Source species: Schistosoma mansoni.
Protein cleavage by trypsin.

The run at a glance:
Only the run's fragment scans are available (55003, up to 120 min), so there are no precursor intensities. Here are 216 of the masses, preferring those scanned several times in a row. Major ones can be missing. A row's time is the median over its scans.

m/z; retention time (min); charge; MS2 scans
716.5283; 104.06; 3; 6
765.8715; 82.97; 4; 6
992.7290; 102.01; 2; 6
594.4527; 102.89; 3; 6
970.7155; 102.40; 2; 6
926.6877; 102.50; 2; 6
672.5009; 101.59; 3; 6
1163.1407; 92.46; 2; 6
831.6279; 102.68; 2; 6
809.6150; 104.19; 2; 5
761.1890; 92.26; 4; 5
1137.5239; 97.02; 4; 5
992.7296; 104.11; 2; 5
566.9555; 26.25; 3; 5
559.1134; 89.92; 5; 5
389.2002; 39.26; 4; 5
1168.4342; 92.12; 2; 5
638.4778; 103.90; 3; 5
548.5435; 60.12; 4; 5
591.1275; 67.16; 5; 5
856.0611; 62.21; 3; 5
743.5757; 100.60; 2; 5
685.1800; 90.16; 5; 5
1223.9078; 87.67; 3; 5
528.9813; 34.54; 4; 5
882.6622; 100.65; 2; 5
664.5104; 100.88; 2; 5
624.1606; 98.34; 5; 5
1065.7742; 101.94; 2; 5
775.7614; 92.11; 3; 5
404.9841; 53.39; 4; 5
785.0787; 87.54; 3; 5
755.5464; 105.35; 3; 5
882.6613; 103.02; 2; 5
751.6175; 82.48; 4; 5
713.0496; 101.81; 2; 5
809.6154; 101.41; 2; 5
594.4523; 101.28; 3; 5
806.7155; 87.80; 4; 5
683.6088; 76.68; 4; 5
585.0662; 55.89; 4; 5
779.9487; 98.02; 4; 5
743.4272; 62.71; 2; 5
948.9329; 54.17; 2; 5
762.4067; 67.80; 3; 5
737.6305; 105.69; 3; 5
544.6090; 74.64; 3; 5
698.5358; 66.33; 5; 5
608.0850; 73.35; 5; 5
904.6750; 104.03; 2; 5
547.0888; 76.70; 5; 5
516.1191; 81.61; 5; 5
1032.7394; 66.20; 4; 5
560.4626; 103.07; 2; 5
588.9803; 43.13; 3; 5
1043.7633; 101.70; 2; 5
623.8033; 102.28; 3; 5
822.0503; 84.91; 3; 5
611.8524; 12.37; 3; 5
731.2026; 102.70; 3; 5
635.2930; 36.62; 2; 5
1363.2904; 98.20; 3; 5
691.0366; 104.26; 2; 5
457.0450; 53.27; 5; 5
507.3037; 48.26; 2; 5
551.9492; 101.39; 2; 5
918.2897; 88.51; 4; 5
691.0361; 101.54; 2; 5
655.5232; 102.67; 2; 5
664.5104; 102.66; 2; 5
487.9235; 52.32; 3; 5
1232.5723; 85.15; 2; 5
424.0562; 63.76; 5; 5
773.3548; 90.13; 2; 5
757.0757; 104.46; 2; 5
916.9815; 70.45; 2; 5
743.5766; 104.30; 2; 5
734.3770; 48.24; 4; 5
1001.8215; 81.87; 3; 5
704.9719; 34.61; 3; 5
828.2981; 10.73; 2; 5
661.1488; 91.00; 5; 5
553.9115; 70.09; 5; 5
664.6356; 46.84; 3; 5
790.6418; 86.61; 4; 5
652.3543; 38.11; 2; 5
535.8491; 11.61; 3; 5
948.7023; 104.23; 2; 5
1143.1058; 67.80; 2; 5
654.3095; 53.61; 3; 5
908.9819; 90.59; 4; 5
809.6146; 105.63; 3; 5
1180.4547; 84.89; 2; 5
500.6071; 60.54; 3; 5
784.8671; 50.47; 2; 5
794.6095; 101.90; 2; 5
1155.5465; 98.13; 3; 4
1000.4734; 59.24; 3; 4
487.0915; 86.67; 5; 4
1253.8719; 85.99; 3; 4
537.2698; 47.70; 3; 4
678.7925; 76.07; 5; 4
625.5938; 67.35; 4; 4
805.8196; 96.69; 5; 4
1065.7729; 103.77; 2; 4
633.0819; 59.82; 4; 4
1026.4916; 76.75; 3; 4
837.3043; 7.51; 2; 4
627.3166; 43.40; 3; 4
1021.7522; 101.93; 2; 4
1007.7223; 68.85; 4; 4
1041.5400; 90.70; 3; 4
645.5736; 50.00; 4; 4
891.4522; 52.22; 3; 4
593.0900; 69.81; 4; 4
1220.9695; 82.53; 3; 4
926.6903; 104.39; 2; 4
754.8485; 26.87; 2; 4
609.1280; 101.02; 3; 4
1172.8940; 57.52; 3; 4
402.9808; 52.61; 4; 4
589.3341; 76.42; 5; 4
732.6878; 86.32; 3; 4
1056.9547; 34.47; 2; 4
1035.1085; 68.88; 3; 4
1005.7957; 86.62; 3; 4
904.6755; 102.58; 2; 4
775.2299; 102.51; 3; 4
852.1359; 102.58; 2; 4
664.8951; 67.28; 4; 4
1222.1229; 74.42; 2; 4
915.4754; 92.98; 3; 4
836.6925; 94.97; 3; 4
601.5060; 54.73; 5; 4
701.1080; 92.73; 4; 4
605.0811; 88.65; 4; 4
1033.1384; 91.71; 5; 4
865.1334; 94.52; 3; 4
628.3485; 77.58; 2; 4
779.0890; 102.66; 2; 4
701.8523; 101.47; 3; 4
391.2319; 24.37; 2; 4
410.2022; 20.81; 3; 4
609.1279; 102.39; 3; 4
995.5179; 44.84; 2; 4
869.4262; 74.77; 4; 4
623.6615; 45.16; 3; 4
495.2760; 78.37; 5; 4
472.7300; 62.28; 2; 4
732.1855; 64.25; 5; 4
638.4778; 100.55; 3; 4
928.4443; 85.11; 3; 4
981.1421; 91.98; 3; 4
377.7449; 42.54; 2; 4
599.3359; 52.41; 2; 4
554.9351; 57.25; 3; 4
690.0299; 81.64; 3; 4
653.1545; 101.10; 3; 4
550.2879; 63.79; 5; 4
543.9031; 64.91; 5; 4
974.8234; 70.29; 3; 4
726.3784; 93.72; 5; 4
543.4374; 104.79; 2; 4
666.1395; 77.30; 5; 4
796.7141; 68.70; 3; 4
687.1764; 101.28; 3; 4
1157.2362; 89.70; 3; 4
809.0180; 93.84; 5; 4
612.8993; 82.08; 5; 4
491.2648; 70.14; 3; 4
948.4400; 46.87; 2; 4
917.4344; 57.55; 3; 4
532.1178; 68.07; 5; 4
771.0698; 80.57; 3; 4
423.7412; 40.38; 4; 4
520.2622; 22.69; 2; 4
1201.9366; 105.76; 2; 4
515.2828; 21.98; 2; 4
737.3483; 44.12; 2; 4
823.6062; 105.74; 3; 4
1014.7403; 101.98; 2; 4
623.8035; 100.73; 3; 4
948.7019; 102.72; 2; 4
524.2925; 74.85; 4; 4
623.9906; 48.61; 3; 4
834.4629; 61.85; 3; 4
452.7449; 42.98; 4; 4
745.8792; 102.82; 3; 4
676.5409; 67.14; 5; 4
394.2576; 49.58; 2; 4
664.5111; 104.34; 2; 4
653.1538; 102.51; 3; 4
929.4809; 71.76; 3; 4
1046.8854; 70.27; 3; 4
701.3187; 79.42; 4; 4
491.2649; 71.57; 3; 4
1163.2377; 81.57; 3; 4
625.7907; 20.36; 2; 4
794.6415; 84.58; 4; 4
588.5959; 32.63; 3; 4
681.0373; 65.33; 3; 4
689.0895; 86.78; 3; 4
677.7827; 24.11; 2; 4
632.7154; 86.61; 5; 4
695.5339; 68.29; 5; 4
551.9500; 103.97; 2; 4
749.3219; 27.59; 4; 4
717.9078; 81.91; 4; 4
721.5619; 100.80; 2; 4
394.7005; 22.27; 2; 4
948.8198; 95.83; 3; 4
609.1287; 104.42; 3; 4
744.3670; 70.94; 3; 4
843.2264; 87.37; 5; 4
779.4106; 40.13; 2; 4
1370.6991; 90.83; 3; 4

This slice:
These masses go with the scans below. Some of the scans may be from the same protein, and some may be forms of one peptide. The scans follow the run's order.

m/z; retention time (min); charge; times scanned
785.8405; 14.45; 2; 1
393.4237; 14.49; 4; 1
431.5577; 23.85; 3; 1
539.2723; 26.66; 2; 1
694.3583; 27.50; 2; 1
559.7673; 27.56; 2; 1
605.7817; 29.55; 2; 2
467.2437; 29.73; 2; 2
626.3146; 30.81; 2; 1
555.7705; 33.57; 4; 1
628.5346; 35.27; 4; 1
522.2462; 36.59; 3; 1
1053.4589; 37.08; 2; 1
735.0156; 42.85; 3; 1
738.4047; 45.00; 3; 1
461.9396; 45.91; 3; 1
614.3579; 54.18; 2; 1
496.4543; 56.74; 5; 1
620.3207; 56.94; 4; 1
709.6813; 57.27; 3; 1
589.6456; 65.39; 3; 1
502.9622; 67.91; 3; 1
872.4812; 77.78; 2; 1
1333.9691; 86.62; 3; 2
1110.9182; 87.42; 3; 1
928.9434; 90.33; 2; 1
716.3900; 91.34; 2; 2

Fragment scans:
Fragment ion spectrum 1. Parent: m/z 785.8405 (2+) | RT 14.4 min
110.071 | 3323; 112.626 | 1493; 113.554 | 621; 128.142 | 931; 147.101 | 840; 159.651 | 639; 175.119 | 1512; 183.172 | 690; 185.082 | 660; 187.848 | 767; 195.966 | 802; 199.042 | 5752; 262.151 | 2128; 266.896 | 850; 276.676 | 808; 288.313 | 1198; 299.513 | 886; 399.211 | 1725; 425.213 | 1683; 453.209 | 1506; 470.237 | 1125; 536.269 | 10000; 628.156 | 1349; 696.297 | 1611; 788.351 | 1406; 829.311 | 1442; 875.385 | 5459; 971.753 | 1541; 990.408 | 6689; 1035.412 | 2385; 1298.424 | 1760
Matched peaks:
110.071	imm. H
175.119	y1
262.151	y2
399.211	y3
425.213	a4
453.209	b4
536.269	y4
696.297	b6
788.351	y6
875.385	y7
990.408	y8
1035.412	b9
Best hit: LSDHQDSHDHHSR - firm, 99%
From: Tropomyosin, putative (G4LV43)

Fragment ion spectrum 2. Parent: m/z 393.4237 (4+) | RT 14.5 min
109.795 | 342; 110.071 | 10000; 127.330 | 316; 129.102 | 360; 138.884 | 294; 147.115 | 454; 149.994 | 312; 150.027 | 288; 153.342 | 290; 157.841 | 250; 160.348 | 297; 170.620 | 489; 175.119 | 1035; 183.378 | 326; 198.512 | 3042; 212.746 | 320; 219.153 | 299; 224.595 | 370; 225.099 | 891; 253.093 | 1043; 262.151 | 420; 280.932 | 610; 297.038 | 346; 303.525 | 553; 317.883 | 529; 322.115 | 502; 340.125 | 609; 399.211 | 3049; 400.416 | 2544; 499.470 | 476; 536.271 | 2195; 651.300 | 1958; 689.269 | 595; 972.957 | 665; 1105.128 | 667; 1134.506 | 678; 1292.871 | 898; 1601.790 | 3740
Same neutral mass as scan 1, in a different charge state and at about the same time. Shared peaks include scan 1's y1, y2, y3 and y4.
Matched peaks:
110.071	imm. H
175.119	y1
225.099	int SH
253.093	int DH
262.151	y2
322.115	int SDH-H2O
340.125	int SDH
399.211	y3
536.271	y4
651.300	y5
Best hit: LSDHQDSHDHHSR - good, 90%
From: Tropomyosin, putative (G4LV43)

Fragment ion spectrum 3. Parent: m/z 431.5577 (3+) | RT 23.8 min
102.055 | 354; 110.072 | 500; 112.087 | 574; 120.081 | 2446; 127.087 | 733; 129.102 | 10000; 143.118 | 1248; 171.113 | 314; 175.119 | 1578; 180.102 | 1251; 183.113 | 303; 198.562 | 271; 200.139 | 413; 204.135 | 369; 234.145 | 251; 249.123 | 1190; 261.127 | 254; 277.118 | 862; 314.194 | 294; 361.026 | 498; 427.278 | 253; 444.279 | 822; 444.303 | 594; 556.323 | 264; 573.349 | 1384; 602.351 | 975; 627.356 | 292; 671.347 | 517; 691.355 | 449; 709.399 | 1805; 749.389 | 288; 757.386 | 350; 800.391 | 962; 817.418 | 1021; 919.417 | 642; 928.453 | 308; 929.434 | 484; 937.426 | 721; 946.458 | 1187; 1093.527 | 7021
Matched peaks:
102.055	imm. E
112.087	imm. R-NH3
120.081	imm. F
175.119	y1
183.113	b2-NH3
200.139	b2
249.123	int FE-CO
277.118	int FE
314.194	y2-NH3
427.278	y3-NH3
444.303	y3
556.323	y4-NH3
573.349	y4
671.347	y5-NH3
800.391	y6-NH3
817.418	y6
928.453	y7-H2O
929.434	y7-NH3
946.458	y7
1093.527	y8
Best hit: AKFEEDEIRR - firm, 99%
From: Ubx6(Yeast)-related (G4VBJ2)

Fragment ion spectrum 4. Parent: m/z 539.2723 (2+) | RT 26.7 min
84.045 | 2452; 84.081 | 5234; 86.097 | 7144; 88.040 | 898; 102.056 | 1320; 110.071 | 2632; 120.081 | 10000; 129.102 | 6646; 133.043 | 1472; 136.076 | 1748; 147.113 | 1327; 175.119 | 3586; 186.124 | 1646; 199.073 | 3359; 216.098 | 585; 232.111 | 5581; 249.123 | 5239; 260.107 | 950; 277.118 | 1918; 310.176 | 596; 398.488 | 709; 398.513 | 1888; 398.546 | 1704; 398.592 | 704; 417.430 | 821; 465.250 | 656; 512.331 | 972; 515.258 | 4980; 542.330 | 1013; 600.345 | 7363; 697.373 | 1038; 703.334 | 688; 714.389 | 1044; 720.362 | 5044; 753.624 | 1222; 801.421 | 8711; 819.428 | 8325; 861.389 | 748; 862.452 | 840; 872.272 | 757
Matched peaks:
84.045	imm. E-H2O
86.097	imm. L/I
102.056	imm. E
120.081	imm. F
175.119	y1
216.098	int NT
249.123	a2
277.118	b2
600.345	y5
714.389	y6
801.421	y7
Best hit: FESNPNTIR - fair, 70% / none of these - speculative, 30%
From: Putative dedicator of cytokinesis protein 1 (DOCK1) (A0A3Q0KDW4), if the peptide is right

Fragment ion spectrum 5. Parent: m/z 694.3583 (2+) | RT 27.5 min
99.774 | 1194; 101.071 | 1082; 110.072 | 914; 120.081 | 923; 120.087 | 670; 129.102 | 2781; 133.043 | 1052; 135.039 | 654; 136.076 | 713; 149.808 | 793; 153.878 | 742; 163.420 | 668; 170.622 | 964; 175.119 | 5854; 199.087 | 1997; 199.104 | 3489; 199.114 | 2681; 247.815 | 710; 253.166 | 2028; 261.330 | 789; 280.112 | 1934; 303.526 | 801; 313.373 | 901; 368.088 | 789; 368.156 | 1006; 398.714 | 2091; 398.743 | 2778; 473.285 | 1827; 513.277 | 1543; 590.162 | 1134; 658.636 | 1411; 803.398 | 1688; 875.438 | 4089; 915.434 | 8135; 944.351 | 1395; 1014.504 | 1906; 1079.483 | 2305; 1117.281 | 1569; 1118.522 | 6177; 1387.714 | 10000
Matched peaks:
101.071	imm. Q
133.043	imm. C(cam)
175.119	y1
253.166	b2-NH3
473.285	y4
513.277	b4
875.438	y7
915.434	b7
1014.504	b8
1118.522	y9
1387.714	p
Best hit: LRNEC[+57.0215]LEVQAR - firm, 99%
From: Tropomyosin, putative (G4LV43)

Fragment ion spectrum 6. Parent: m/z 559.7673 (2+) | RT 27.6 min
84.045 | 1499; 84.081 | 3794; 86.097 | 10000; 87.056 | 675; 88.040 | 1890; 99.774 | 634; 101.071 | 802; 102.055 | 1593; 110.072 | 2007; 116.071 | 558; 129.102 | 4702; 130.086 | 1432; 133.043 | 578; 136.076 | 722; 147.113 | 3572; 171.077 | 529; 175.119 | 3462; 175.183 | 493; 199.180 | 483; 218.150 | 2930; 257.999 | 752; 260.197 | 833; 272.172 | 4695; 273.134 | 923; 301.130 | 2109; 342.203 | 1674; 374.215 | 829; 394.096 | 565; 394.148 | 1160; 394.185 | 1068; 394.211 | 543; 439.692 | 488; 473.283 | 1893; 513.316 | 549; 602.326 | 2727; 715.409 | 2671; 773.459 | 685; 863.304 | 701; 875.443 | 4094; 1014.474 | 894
Against scan 5, the neutral mass is about 269.18 Da lighter. Shared peaks include that scan's y1, y4 and y7.
Matched peaks:
84.045	imm. E-H2O
86.097	imm. L/I
87.056	a1
101.071	imm. Q
102.055	imm. E
133.043	imm. C(cam)
175.119	y1
342.203	int LEV
374.215	y3
473.283	y4
602.326	y5
715.409	y6
875.443	y7
Best hit: NEC[+57.0215]LEVQAR - firm, 99%
From: Tropomyosin, putative (G4LV43)

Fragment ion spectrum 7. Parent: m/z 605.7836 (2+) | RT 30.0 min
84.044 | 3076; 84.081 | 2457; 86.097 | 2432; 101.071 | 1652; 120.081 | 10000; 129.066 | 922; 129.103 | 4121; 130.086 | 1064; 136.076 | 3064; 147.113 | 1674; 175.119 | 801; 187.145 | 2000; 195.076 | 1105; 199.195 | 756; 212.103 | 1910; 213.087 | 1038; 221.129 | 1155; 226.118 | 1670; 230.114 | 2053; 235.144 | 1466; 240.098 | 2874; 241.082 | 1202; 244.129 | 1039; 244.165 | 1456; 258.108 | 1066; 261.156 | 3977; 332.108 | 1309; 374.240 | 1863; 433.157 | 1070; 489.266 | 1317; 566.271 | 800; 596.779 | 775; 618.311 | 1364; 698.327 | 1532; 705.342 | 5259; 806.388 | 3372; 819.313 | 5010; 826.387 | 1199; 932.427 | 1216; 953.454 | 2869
Matched peaks:
84.044	imm. E-H2O
84.081	imm. K-NH3
86.097	imm. L/I
101.071	a1
120.081	imm. F
129.103	y1-H2O
130.086	y1-NH3
147.113	y1
230.114	a2
240.098	b2-H2O
241.082	b2-NH3
244.129	y2-NH3
258.108	b2
261.156	y2
332.108	int SED
374.240	y3
433.157	int TSED
489.266	y4
596.779	p-H2O++
618.311	y5
705.342	y6
806.388	y7
819.313	b7-H2O
953.454	y8
Best hit: QEFTSEDINK - firm, 99%
From: Ubx6(Yeast)-related (G4VBJ2)

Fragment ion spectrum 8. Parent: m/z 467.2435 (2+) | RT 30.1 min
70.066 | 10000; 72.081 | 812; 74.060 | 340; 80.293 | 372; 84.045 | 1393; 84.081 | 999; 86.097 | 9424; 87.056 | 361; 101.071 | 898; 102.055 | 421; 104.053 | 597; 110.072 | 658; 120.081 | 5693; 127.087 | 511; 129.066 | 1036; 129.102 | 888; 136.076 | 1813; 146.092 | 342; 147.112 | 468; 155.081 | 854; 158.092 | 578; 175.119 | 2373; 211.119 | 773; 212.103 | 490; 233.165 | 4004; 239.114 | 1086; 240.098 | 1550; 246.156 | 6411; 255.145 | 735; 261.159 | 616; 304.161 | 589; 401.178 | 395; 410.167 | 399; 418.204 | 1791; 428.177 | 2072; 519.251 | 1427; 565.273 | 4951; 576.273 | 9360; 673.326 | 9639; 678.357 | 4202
Matched peaks:
70.066	imm. P
74.060	imm. T
86.097	imm. L/I
120.081	imm. F
127.087	int PG-CO
155.081	int PG
158.092	y1-NH3
175.119	y1
212.103	int PGG
233.165	a2
246.156	y2
261.159	b2
428.177	int PGGTD
519.251	y5
576.273	y6
673.326	y7
Best hit: IFPGGTDAR - good, 95%
From: N-acyl-aliphatic-L-amino acid amidohydrolase (C4Q2I8)

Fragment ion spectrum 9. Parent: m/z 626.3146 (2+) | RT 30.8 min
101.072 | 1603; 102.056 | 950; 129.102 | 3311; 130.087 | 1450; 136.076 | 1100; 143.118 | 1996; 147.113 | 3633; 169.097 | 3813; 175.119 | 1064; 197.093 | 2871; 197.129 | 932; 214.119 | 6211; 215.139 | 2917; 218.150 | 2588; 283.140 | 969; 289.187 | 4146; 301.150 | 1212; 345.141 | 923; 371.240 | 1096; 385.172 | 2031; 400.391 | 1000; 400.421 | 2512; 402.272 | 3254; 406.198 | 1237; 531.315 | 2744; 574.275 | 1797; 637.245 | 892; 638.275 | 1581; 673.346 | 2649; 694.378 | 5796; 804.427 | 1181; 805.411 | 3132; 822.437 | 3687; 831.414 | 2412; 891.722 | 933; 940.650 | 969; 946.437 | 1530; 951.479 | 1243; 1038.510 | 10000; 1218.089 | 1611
Matched peaks:
101.072	imm. Q
102.056	imm. E
129.102	y1-H2O
130.087	y1-NH3
136.076	imm. Y
147.113	y1
197.093	b2-NH3
214.119	b2
218.150	y2
283.140	b3-H2O
289.187	y3
301.150	b3
345.141	int SEQ
402.272	y4
406.198	int YEL
531.315	y5
694.378	y6
804.427	y7-H2O
805.411	y7-NH3
822.437	y7
951.479	y8
1038.510	y9
Best hit: VNSEQYELAAK - firm, 99%
From: Tropomyosin, putative (G4LV43)

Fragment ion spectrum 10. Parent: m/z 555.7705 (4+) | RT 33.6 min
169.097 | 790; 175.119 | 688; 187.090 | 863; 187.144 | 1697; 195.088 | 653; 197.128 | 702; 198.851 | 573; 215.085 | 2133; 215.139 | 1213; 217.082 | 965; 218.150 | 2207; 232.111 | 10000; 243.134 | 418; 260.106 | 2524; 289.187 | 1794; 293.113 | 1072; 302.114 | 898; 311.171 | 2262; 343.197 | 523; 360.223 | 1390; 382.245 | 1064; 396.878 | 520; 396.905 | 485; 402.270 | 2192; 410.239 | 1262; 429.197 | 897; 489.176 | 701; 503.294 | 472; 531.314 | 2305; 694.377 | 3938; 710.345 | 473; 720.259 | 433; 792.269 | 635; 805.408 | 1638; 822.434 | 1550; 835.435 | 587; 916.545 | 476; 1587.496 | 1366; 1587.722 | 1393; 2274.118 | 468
Relative to scan 9, this peptide measures about 968.44 Da heavier. The peaks in common include that scan's y2, y3, y4, y5, y6 and y7.
Matched peaks:
215.139	int EL-CO
217.082	int SE
218.150	y2
232.111	a2
243.134	int EL
260.106	b2
289.187	y3
293.113	int YE
402.270	y4
531.314	y5
694.377	y6
805.408	y7-NH3
822.434	y7
Best hit: C[+57.0215]VVDETHKVNSEQYELAAK - good, 90%
From: Tropomyosin, putative (G4LV43)

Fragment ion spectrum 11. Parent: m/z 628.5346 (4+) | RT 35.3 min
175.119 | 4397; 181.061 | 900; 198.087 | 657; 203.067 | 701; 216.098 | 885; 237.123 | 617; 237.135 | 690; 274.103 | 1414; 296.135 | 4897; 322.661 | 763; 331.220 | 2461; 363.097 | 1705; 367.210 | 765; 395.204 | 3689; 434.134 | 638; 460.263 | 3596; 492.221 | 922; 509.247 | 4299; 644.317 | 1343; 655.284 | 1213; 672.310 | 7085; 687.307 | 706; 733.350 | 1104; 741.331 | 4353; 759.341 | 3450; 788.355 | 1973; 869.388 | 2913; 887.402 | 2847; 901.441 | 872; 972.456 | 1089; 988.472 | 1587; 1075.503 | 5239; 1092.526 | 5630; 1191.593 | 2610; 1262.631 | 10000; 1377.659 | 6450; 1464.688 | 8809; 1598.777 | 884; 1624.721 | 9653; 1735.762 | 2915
Matched peaks:
175.119	y1
198.087	int SQ-H2O
203.067	int SD
216.098	int SQ
237.135	int HV
274.103	int SDA
296.135	b3
331.220	y2
363.097	int C[+57.0215]SD
367.210	a4
395.204	b4
434.134	int C[+57.0215]SDA
460.263	y3
492.221	b5-NH3
509.247	b5
644.317	a6
655.284	b6-NH3
672.310	b6
687.307	y5-NH3
741.331	b7-H2O
759.341	b7
788.355	y6-NH3
869.388	b8-H2O
887.402	b8
901.441	y7-NH3
988.472	y8-NH3
1075.503	y9-NH3
1092.526	y9
1191.593	y10
1262.631	y11
1377.659	y12
1464.688	y13
1624.721	y14
1735.762	y15-NH3
Best hit: TGHVNYSQC[+57.0215]SDAVSSLTEDERR - firm, 99%
From: Ubx6(Yeast)-related (G4VBJ2)

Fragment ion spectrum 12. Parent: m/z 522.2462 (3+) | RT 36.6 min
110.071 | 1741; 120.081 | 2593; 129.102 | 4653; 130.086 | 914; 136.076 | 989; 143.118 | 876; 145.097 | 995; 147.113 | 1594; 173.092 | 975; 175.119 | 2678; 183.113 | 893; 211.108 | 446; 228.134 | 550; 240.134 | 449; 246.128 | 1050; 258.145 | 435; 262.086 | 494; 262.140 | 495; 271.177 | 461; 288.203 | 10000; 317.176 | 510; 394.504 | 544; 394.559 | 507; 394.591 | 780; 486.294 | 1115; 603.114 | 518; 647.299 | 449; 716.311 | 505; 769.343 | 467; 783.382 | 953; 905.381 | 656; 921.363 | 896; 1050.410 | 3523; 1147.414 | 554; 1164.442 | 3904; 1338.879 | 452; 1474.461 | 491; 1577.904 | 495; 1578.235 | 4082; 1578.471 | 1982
Matched peaks:
120.081	imm. F
175.119	y1
211.108	b2-NH3
228.134	b2
271.177	y2-NH3
288.203	y2
647.299	y5
905.381	y7
Best hit: LNEFREEEDDLR - good, 90%
From: Tropomyosin, putative (G4LV43)

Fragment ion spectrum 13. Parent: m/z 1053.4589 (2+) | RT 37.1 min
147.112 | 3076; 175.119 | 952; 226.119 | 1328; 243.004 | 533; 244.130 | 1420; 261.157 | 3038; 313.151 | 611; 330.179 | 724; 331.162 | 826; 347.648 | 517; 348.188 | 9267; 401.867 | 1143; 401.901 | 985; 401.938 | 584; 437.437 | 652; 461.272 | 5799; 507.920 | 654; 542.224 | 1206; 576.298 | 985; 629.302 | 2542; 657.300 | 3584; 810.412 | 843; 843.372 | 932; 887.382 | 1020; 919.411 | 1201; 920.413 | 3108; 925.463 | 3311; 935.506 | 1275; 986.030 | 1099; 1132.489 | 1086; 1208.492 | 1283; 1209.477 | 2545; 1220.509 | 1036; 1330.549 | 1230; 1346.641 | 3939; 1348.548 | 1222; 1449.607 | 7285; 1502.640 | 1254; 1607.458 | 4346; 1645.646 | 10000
Matched peaks: nothing assigned
Best hit: no reliable match

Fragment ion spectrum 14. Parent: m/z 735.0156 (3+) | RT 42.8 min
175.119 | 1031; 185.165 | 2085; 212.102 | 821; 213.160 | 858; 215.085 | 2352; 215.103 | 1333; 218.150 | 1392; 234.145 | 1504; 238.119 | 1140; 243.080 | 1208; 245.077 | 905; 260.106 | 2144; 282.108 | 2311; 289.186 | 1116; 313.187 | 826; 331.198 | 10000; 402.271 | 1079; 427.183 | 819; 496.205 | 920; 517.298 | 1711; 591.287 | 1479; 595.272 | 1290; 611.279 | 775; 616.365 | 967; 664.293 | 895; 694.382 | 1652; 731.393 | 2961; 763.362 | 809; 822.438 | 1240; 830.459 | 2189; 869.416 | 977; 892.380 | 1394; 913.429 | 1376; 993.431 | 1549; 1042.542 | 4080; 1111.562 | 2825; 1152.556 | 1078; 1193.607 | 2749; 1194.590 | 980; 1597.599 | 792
Matched peaks:
215.085	a2
218.150	y2
243.080	b2
289.186	y3
402.271	y4
694.382	y6
822.438	y7
892.380	b15-H2O++
1152.556	y10
Best hit: C[+39.9949]VVDETHKVNSEQYELAAK - tentative, 40% / none of these - tentative, 60%
From: Tropomyosin, putative (G4LV43), if the peptide is right

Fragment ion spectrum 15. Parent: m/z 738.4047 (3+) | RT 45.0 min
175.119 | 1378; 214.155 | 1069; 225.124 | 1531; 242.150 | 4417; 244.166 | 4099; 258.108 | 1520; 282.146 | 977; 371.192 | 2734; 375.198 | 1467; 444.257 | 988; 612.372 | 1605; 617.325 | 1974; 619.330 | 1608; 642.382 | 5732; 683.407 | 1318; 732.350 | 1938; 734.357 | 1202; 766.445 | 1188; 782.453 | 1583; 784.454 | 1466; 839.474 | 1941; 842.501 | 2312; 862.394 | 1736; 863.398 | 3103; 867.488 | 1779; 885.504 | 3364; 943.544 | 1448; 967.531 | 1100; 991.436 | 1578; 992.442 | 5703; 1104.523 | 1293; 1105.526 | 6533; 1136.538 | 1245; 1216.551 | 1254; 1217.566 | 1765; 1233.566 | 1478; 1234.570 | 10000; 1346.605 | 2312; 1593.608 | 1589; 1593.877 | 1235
Matched peaks:
244.166	y2
258.108	int AGE
612.372	b6
642.382	y6
683.407	b7
766.445	b8-H2O
784.454	b8
842.501	y8
867.488	b9-H2O
885.504	b9
943.544	y9
Best hit: KAGELLATTPSNSTSLPTTVPK - good, 90%
From: Ubx6(Yeast)-related (G4VBJ2)
Apparently also in the isolation window: IQELEEDLEAER, 2+, precursor 737.35. Ions: y1 175.119, b2 242.150, b3 371.192, y3 375.198, y5 617.325, y6 732.350

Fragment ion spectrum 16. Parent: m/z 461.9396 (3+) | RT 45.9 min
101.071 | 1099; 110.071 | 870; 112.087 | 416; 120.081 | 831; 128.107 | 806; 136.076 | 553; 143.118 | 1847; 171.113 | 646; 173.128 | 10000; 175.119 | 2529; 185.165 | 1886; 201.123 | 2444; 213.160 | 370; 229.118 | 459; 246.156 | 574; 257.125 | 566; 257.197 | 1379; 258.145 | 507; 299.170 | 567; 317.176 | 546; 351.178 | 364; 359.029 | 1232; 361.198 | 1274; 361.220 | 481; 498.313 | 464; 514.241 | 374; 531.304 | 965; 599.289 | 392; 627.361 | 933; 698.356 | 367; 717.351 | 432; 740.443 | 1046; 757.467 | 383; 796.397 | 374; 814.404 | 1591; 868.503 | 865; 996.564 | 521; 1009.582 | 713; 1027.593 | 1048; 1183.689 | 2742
Matched peaks:
101.071	imm. Q
112.087	imm. R-NH3
143.118	int IG-CO
171.113	int IG
173.128	a2
175.119	y1
201.123	b2
257.125	int QQ
258.145	b3
299.170	int GIQ
498.313	y4-NH3
627.361	y5-NH3
757.467	y6
868.503	y7-NH3
996.564	y8-NH3
1183.689	y10
Best hit: SIGIQQLEAIRR - good, 90%
From: N-acyl-aliphatic-L-amino acid amidohydrolase (C4Q2I8)

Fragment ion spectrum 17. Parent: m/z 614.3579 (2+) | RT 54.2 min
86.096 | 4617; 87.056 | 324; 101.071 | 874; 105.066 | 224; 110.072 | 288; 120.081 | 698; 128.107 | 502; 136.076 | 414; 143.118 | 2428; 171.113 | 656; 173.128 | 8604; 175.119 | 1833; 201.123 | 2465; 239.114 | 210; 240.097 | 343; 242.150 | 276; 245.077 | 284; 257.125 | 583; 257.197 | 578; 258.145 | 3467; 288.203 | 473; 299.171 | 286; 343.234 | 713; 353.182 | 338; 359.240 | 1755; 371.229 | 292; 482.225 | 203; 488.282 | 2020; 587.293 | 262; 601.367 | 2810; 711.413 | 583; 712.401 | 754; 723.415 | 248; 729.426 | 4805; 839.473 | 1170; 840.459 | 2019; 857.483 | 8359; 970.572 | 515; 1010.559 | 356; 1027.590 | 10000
Compared with scan 16, the neutral mass is about 156.10 Da lighter. The peaks in common include that scan's b2, b3 and y1. Shifted by that mass: that scan's y6 to 601.367 (y5 here), y10 to 1027.590 (y9 here).
Matched peaks:
86.096	imm. L/I
101.071	imm. Q
143.118	int IG-CO
171.113	int IG
173.128	a2
175.119	y1
201.123	b2
242.150	int IQ
257.125	int QQ
258.145	b3
288.203	y2
299.171	int GIQ
343.234	a4
359.240	y3
371.229	b4
488.282	y4
601.367	y5
711.413	y6-H2O
712.401	y6-NH3
729.426	y6
839.473	y7-H2O
840.459	y7-NH3
857.483	y7
970.572	y8
1010.559	y9-NH3
1027.590	y9
Best hit: SIGIQQLEAIR - firm, 99%
From: N-acyl-aliphatic-L-amino acid amidohydrolase (C4Q2I8)

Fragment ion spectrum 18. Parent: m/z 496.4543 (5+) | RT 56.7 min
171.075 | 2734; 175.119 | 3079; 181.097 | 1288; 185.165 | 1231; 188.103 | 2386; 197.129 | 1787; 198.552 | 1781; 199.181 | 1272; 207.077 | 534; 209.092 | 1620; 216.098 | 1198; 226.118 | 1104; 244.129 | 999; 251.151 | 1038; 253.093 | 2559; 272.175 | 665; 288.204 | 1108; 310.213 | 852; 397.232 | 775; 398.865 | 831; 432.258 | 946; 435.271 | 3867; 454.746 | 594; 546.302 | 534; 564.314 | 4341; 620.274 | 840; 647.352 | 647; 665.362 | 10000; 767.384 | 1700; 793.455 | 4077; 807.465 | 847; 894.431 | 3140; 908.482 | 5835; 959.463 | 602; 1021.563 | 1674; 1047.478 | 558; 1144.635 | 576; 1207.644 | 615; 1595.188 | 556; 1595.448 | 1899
Matched peaks:
175.119	y1
188.103	a2
197.129	int PV
216.098	b2
244.129	int DK
251.151	int LH
253.093	int HD
288.204	y2
310.213	int PVL
397.232	y6++
435.271	y3
454.746	y7++
546.302	y4-H2O
564.314	y4
647.352	y5-H2O
665.362	y5
793.455	y6
908.482	y7
1021.563	y8
1207.644	y9
Best hit: NTPVLLHDHDEWLDKTEFLR - firm, 99%
From: N-acyl-aliphatic-L-amino acid amidohydrolase (C4Q2I8)

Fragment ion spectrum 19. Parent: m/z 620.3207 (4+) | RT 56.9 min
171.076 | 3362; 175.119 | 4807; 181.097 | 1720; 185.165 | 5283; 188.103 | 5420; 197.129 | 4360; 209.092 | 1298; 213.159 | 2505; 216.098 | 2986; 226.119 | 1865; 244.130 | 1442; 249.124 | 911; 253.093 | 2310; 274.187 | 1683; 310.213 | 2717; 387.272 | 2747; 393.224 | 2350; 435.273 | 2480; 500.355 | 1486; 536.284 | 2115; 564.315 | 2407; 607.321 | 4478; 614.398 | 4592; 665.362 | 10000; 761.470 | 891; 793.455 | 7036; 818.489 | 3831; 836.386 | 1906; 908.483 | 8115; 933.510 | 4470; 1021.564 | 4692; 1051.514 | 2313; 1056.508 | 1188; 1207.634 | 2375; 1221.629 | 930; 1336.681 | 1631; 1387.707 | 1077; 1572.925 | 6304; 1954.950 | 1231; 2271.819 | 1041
The same neutral mass as scan 18, at another charge and at about the same time. The peaks in common include scan 18's y1, y3, y4, y5, y6, y7, y8 and y9.
Matched peaks:
175.119	y1
185.165	int VL-CO
188.103	a2
197.129	int PV
213.159	int VL
216.098	b2
244.130	int DK
253.093	int HD
310.213	int PVL
435.273	y3
564.315	y4
665.362	y5
793.455	y6
908.483	y7
1021.564	y8
1207.634	y9
1336.681	y10
Best hit: NTPVLLHDHDEWLDKTEFLR - good, 90%
From: N-acyl-aliphatic-L-amino acid amidohydrolase (C4Q2I8)

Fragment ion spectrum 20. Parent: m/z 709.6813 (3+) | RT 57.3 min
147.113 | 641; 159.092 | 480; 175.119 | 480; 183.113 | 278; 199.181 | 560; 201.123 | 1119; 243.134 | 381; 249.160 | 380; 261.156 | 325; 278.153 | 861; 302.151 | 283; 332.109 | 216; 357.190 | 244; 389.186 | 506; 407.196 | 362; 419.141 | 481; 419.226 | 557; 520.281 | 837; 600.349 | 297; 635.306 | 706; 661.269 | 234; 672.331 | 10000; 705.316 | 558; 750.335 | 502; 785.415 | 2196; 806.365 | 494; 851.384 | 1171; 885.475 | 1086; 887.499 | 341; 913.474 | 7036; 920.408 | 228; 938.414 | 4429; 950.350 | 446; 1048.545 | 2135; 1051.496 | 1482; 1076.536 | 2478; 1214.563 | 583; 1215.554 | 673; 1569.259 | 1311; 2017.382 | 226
Matched peaks:
147.113	y1
183.113	int LS-H2O
201.123	int LS
243.134	int EL
278.153	y2
332.109	int TDD
357.190	b3
389.186	y3-H2O
407.196	y3
419.141	int STDD
520.281	y4
635.306	y5
672.331	b6
750.335	y6
785.415	b7
851.384	y7
885.475	a8
913.474	b8
920.408	y8-H2O
938.414	y8
1048.545	a9
1051.496	y9
1076.536	b9
1214.563	y10
Best hit: RAELSDIQYLSTDDLEMK - firm, 99%
From: Tropomyosin, putative (G4LV43)
Apparently also in the isolation window: IIPGFMC[+57.0215]QGGDFTNGDGTGGK, 3+, precursor 710.32. Ions: y3 261.156, y5 419.226, y8 705.316, y9 806.365

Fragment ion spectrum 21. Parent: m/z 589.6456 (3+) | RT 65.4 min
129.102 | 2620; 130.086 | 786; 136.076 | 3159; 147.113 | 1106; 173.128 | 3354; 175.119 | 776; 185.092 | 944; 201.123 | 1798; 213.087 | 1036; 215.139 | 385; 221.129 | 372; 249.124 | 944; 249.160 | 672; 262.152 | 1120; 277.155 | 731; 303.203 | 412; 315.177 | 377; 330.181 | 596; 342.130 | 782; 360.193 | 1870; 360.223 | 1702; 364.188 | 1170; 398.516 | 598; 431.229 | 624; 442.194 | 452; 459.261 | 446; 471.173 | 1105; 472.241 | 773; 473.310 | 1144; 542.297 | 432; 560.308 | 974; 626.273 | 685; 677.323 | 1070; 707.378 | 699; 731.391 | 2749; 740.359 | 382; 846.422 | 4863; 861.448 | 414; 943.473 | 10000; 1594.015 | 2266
Matched peaks:
129.102	y1-H2O
130.086	y1-NH3
136.076	imm. Y
147.113	y1
173.128	a2
185.092	int PD-CO
201.123	b2
213.087	int PD
215.139	int LT
221.129	int TF-CO
249.124	int TF
249.160	int YL-CO
277.155	int YL
303.203	y3
342.130	int PDE
360.223	y4
364.188	b3
459.261	b4-H2O
471.173	int PDEE
472.241	y9++
473.310	y5
560.308	b5-H2O
707.378	b6-H2O
731.391	y7
846.422	y8
943.473	y9
Best hit: TVYLTFVPDEELGGVK - firm, 99%
From: N-acyl-aliphatic-L-amino acid amidohydrolase (C4Q2I8)

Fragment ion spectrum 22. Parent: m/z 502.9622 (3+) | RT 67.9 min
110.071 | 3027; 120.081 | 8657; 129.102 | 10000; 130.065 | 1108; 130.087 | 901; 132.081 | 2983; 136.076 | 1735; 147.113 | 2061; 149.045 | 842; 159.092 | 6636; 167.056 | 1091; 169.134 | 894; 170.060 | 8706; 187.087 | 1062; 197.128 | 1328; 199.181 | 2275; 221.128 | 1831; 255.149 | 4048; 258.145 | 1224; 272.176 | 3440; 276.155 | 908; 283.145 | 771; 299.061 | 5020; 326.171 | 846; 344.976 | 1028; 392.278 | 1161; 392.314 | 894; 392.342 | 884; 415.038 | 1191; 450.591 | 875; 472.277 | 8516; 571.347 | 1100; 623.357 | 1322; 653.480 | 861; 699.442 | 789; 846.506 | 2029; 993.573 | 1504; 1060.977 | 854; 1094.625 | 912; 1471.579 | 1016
Matched peaks:
120.081	imm. F
129.102	y1-H2O
130.087	y1-NH3
147.113	y1
159.092	imm. W
169.134	int VP-CO
197.128	int VP
258.145	y2-H2O
272.176	a2
276.155	y2
326.171	int PVE
472.277	y4
571.347	y5
699.442	y6
846.506	y7
993.573	y8
1094.625	y9
Best hit: WIITFFKVPVEK - firm, 99%
From: Protein farnesyltransferase/geranylgeranyltransferase type-1 subunit alpha (A0A5K4F241)

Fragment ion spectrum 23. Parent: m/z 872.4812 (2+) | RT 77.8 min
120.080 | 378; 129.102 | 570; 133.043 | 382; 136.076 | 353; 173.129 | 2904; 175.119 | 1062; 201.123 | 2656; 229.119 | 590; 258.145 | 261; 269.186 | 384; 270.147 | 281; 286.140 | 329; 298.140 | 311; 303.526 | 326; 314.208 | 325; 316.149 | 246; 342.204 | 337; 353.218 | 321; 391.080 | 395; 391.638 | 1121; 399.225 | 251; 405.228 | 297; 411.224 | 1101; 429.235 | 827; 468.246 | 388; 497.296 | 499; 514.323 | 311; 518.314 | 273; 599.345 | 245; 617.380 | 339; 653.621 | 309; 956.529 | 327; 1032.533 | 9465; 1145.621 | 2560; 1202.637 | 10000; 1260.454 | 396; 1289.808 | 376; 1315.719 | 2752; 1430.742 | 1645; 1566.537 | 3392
Matched peaks:
133.043	imm. C(cam)
173.129	a2
175.119	y1
201.123	b2
229.119	int LD
258.145	int SAV
286.140	int DLG
314.208	b3
342.204	int LLD
399.225	int LDLG
405.228	y3
411.224	b4-H2O
429.235	b4
518.314	y4
599.345	b6
617.380	y5
1032.533	y9
1145.621	y10
1202.637	y11
1315.719	y12
1430.742	y13
Best hit: SLLDLGLC[+57.0215]PSAVIMVR - firm, 99%
From: Ubx6(Yeast)-related (G4VBJ2)

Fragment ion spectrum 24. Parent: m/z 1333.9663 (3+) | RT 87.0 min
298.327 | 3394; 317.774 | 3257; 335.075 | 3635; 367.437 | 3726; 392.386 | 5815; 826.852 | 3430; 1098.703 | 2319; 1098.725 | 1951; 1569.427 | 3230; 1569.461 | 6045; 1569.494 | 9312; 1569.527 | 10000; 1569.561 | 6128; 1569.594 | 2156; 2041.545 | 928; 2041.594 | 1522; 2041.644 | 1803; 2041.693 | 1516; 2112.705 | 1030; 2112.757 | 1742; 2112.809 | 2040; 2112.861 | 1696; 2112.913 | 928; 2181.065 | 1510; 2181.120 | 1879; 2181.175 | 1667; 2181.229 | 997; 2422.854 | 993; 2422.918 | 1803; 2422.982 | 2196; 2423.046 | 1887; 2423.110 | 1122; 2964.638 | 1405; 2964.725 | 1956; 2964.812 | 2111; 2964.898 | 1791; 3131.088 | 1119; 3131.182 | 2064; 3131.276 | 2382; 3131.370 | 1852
Matched peaks: nothing assigned
Best hit: not identified

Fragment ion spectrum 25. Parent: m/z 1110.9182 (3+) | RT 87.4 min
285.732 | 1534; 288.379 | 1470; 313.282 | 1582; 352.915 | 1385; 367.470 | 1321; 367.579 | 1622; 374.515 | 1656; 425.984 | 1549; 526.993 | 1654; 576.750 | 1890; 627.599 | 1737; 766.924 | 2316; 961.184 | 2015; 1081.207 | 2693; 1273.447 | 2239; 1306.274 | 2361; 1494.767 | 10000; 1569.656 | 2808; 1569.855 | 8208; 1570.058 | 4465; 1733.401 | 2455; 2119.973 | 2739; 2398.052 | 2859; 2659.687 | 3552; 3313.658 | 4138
Matched peaks: nothing assigned
Best hit: none found

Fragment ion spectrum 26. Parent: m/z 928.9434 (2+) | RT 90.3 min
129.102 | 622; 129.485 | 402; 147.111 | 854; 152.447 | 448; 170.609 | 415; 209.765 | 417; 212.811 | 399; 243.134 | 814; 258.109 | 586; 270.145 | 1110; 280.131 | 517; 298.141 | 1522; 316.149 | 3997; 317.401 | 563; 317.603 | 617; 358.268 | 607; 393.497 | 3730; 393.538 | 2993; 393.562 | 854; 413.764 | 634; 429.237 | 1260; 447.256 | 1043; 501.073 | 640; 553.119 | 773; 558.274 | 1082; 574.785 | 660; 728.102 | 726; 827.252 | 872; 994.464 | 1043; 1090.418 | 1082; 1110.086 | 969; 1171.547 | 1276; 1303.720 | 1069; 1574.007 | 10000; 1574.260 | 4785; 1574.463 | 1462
Matched peaks:
129.102	y1-H2O
147.111	y1
298.141	b3-H2O
316.149	b3
429.237	b4
447.256	y4
558.274	b5
994.464	y9-CH4SO
1171.547	y10
Best hit: [+42.0106]-SSVLEQLM[+15.9949]EMGFTQAK - tentative, 50% / [+42.0106]-SSVLEQLMEM[+15.9949]GFTQAK - tentative, 40%
From: Ubx6(Yeast)-related (G4VBJ2)

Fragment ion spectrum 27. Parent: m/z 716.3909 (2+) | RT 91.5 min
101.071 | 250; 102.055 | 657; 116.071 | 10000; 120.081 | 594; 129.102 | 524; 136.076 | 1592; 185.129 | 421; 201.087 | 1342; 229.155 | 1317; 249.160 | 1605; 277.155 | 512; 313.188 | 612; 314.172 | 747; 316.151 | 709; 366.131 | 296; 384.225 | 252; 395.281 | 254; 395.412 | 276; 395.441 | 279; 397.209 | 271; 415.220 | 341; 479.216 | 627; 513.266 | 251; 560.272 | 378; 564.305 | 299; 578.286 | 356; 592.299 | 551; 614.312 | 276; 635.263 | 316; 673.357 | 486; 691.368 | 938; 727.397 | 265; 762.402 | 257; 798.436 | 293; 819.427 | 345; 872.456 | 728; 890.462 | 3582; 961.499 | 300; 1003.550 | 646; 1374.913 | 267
Matched peaks:
101.071	imm. Q
102.055	imm. E
116.071	y1
136.076	imm. Y
185.129	int AL
201.087	int AE
229.155	y2
249.160	a2
277.155	b2
313.188	int QAL
314.172	int LAE
316.151	int SDL
366.131	int YSD
384.225	int QALA
415.220	int SDLV
479.216	b4
564.305	a5
592.299	b5
673.357	b6-H2O
691.368	b6
819.427	b7
872.456	b8-H2O
890.462	b8
1003.550	b9
Best hit: LYSDLVQALAELP - firm, 99%
From: N-acyl-aliphatic-L-amino acid amidohydrolase (C4Q2I8)

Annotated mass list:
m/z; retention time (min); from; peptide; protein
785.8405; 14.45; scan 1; LSDHQDSHDHHSR; Tropomyosin, putative (G4LV43)
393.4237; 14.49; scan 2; LSDHQDSHDHHSR; Tropomyosin, putative (G4LV43)
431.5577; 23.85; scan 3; AKFEEDEIRR; Ubx6(Yeast)-related (G4VBJ2)
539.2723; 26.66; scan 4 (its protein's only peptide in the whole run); FESNPNTIR (uncertain); Putative dedicator of cytokinesis protein 1 (DOCK1) (A0A3Q0KDW4), if the peptide is right (rests on one peptide)
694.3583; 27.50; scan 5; LRNEC[+57.0215]LEVQAR; Tropomyosin, putative (G4LV43)
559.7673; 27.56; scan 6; NEC[+57.0215]LEVQAR; Tropomyosin, putative (G4LV43)
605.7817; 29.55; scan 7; QEFTSEDINK; Ubx6(Yeast)-related (G4VBJ2)
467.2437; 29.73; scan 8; IFPGGTDAR; N-acyl-aliphatic-L-amino acid amidohydrolase (C4Q2I8)
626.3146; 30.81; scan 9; VNSEQYELAAK; Tropomyosin, putative (G4LV43)
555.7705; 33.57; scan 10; C[+57.0215]VVDETHKVNSEQYELAAK; Tropomyosin, putative (G4LV43)
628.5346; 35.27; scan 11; TGHVNYSQC[+57.0215]SDAVSSLTEDERR; Ubx6(Yeast)-related (G4VBJ2)
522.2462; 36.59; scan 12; LNEFREEEDDLR; Tropomyosin, putative (G4LV43)
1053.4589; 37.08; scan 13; unknown; -
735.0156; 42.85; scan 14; C[+39.9949]VVDETHKVNSEQYELAAK (only a guess); Tropomyosin, putative (G4LV43), if the peptide is right
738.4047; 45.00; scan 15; KAGELLATTPSNSTSLPTTVPK; Ubx6(Yeast)-related (G4VBJ2)
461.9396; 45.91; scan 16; SIGIQQLEAIRR; N-acyl-aliphatic-L-amino acid amidohydrolase (C4Q2I8)
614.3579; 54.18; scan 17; SIGIQQLEAIR; N-acyl-aliphatic-L-amino acid amidohydrolase (C4Q2I8)
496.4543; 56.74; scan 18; NTPVLLHDHDEWLDKTEFLR; N-acyl-aliphatic-L-amino acid amidohydrolase (C4Q2I8)
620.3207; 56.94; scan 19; NTPVLLHDHDEWLDKTEFLR; N-acyl-aliphatic-L-amino acid amidohydrolase (C4Q2I8)
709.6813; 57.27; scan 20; RAELSDIQYLSTDDLEMK; Tropomyosin, putative (G4LV43)
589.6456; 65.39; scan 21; TVYLTFVPDEELGGVK; N-acyl-aliphatic-L-amino acid amidohydrolase (C4Q2I8)
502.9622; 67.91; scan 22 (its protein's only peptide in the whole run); WIITFFKVPVEK; Protein farnesyltransferase/geranylgeranyltransferase type-1 subunit alpha (A0A5K4F241) (rests on one peptide)
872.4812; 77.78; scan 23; SLLDLGLC[+57.0215]PSAVIMVR; Ubx6(Yeast)-related (G4VBJ2)
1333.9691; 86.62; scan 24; unknown; -
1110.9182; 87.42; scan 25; unknown; -
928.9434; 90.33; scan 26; [+42.0106]-SSVLEQLM[+15.9949]EMGFTQAK (site uncertain); Ubx6(Yeast)-related (G4VBJ2)
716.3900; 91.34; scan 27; LYSDLVQALAELP; N-acyl-aliphatic-L-amino acid amidohydrolase (C4Q2I8)

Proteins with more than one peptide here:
- Scans 1, 2, 5, 6, 9, 10, 12 and 20: 7 peptides of Tropomyosin, putative (G4LV43). These scans cover residues 8-19, 31-49, 71-83, 109-119 and 164-181 of its 241 residues. Scan 14 may belong here too.
- Scans 3, 7, 11, 15, 23 and 26: 6 peptides of Ubx6(Yeast)-related (G4VBJ2). These scans cover residues 2-17, 87-108, 152-161, 195-216 and 276-301 of its 305 residues.
- Scans 8, 16, 17, 18, 19, 21 and 27: 6 peptides of N-acyl-aliphatic-L-amino acid amidohydrolase (C4Q2I8). These scans cover residues 117-128, 140-155, 359-367, 394-413 and 417-429 of its 429 residues.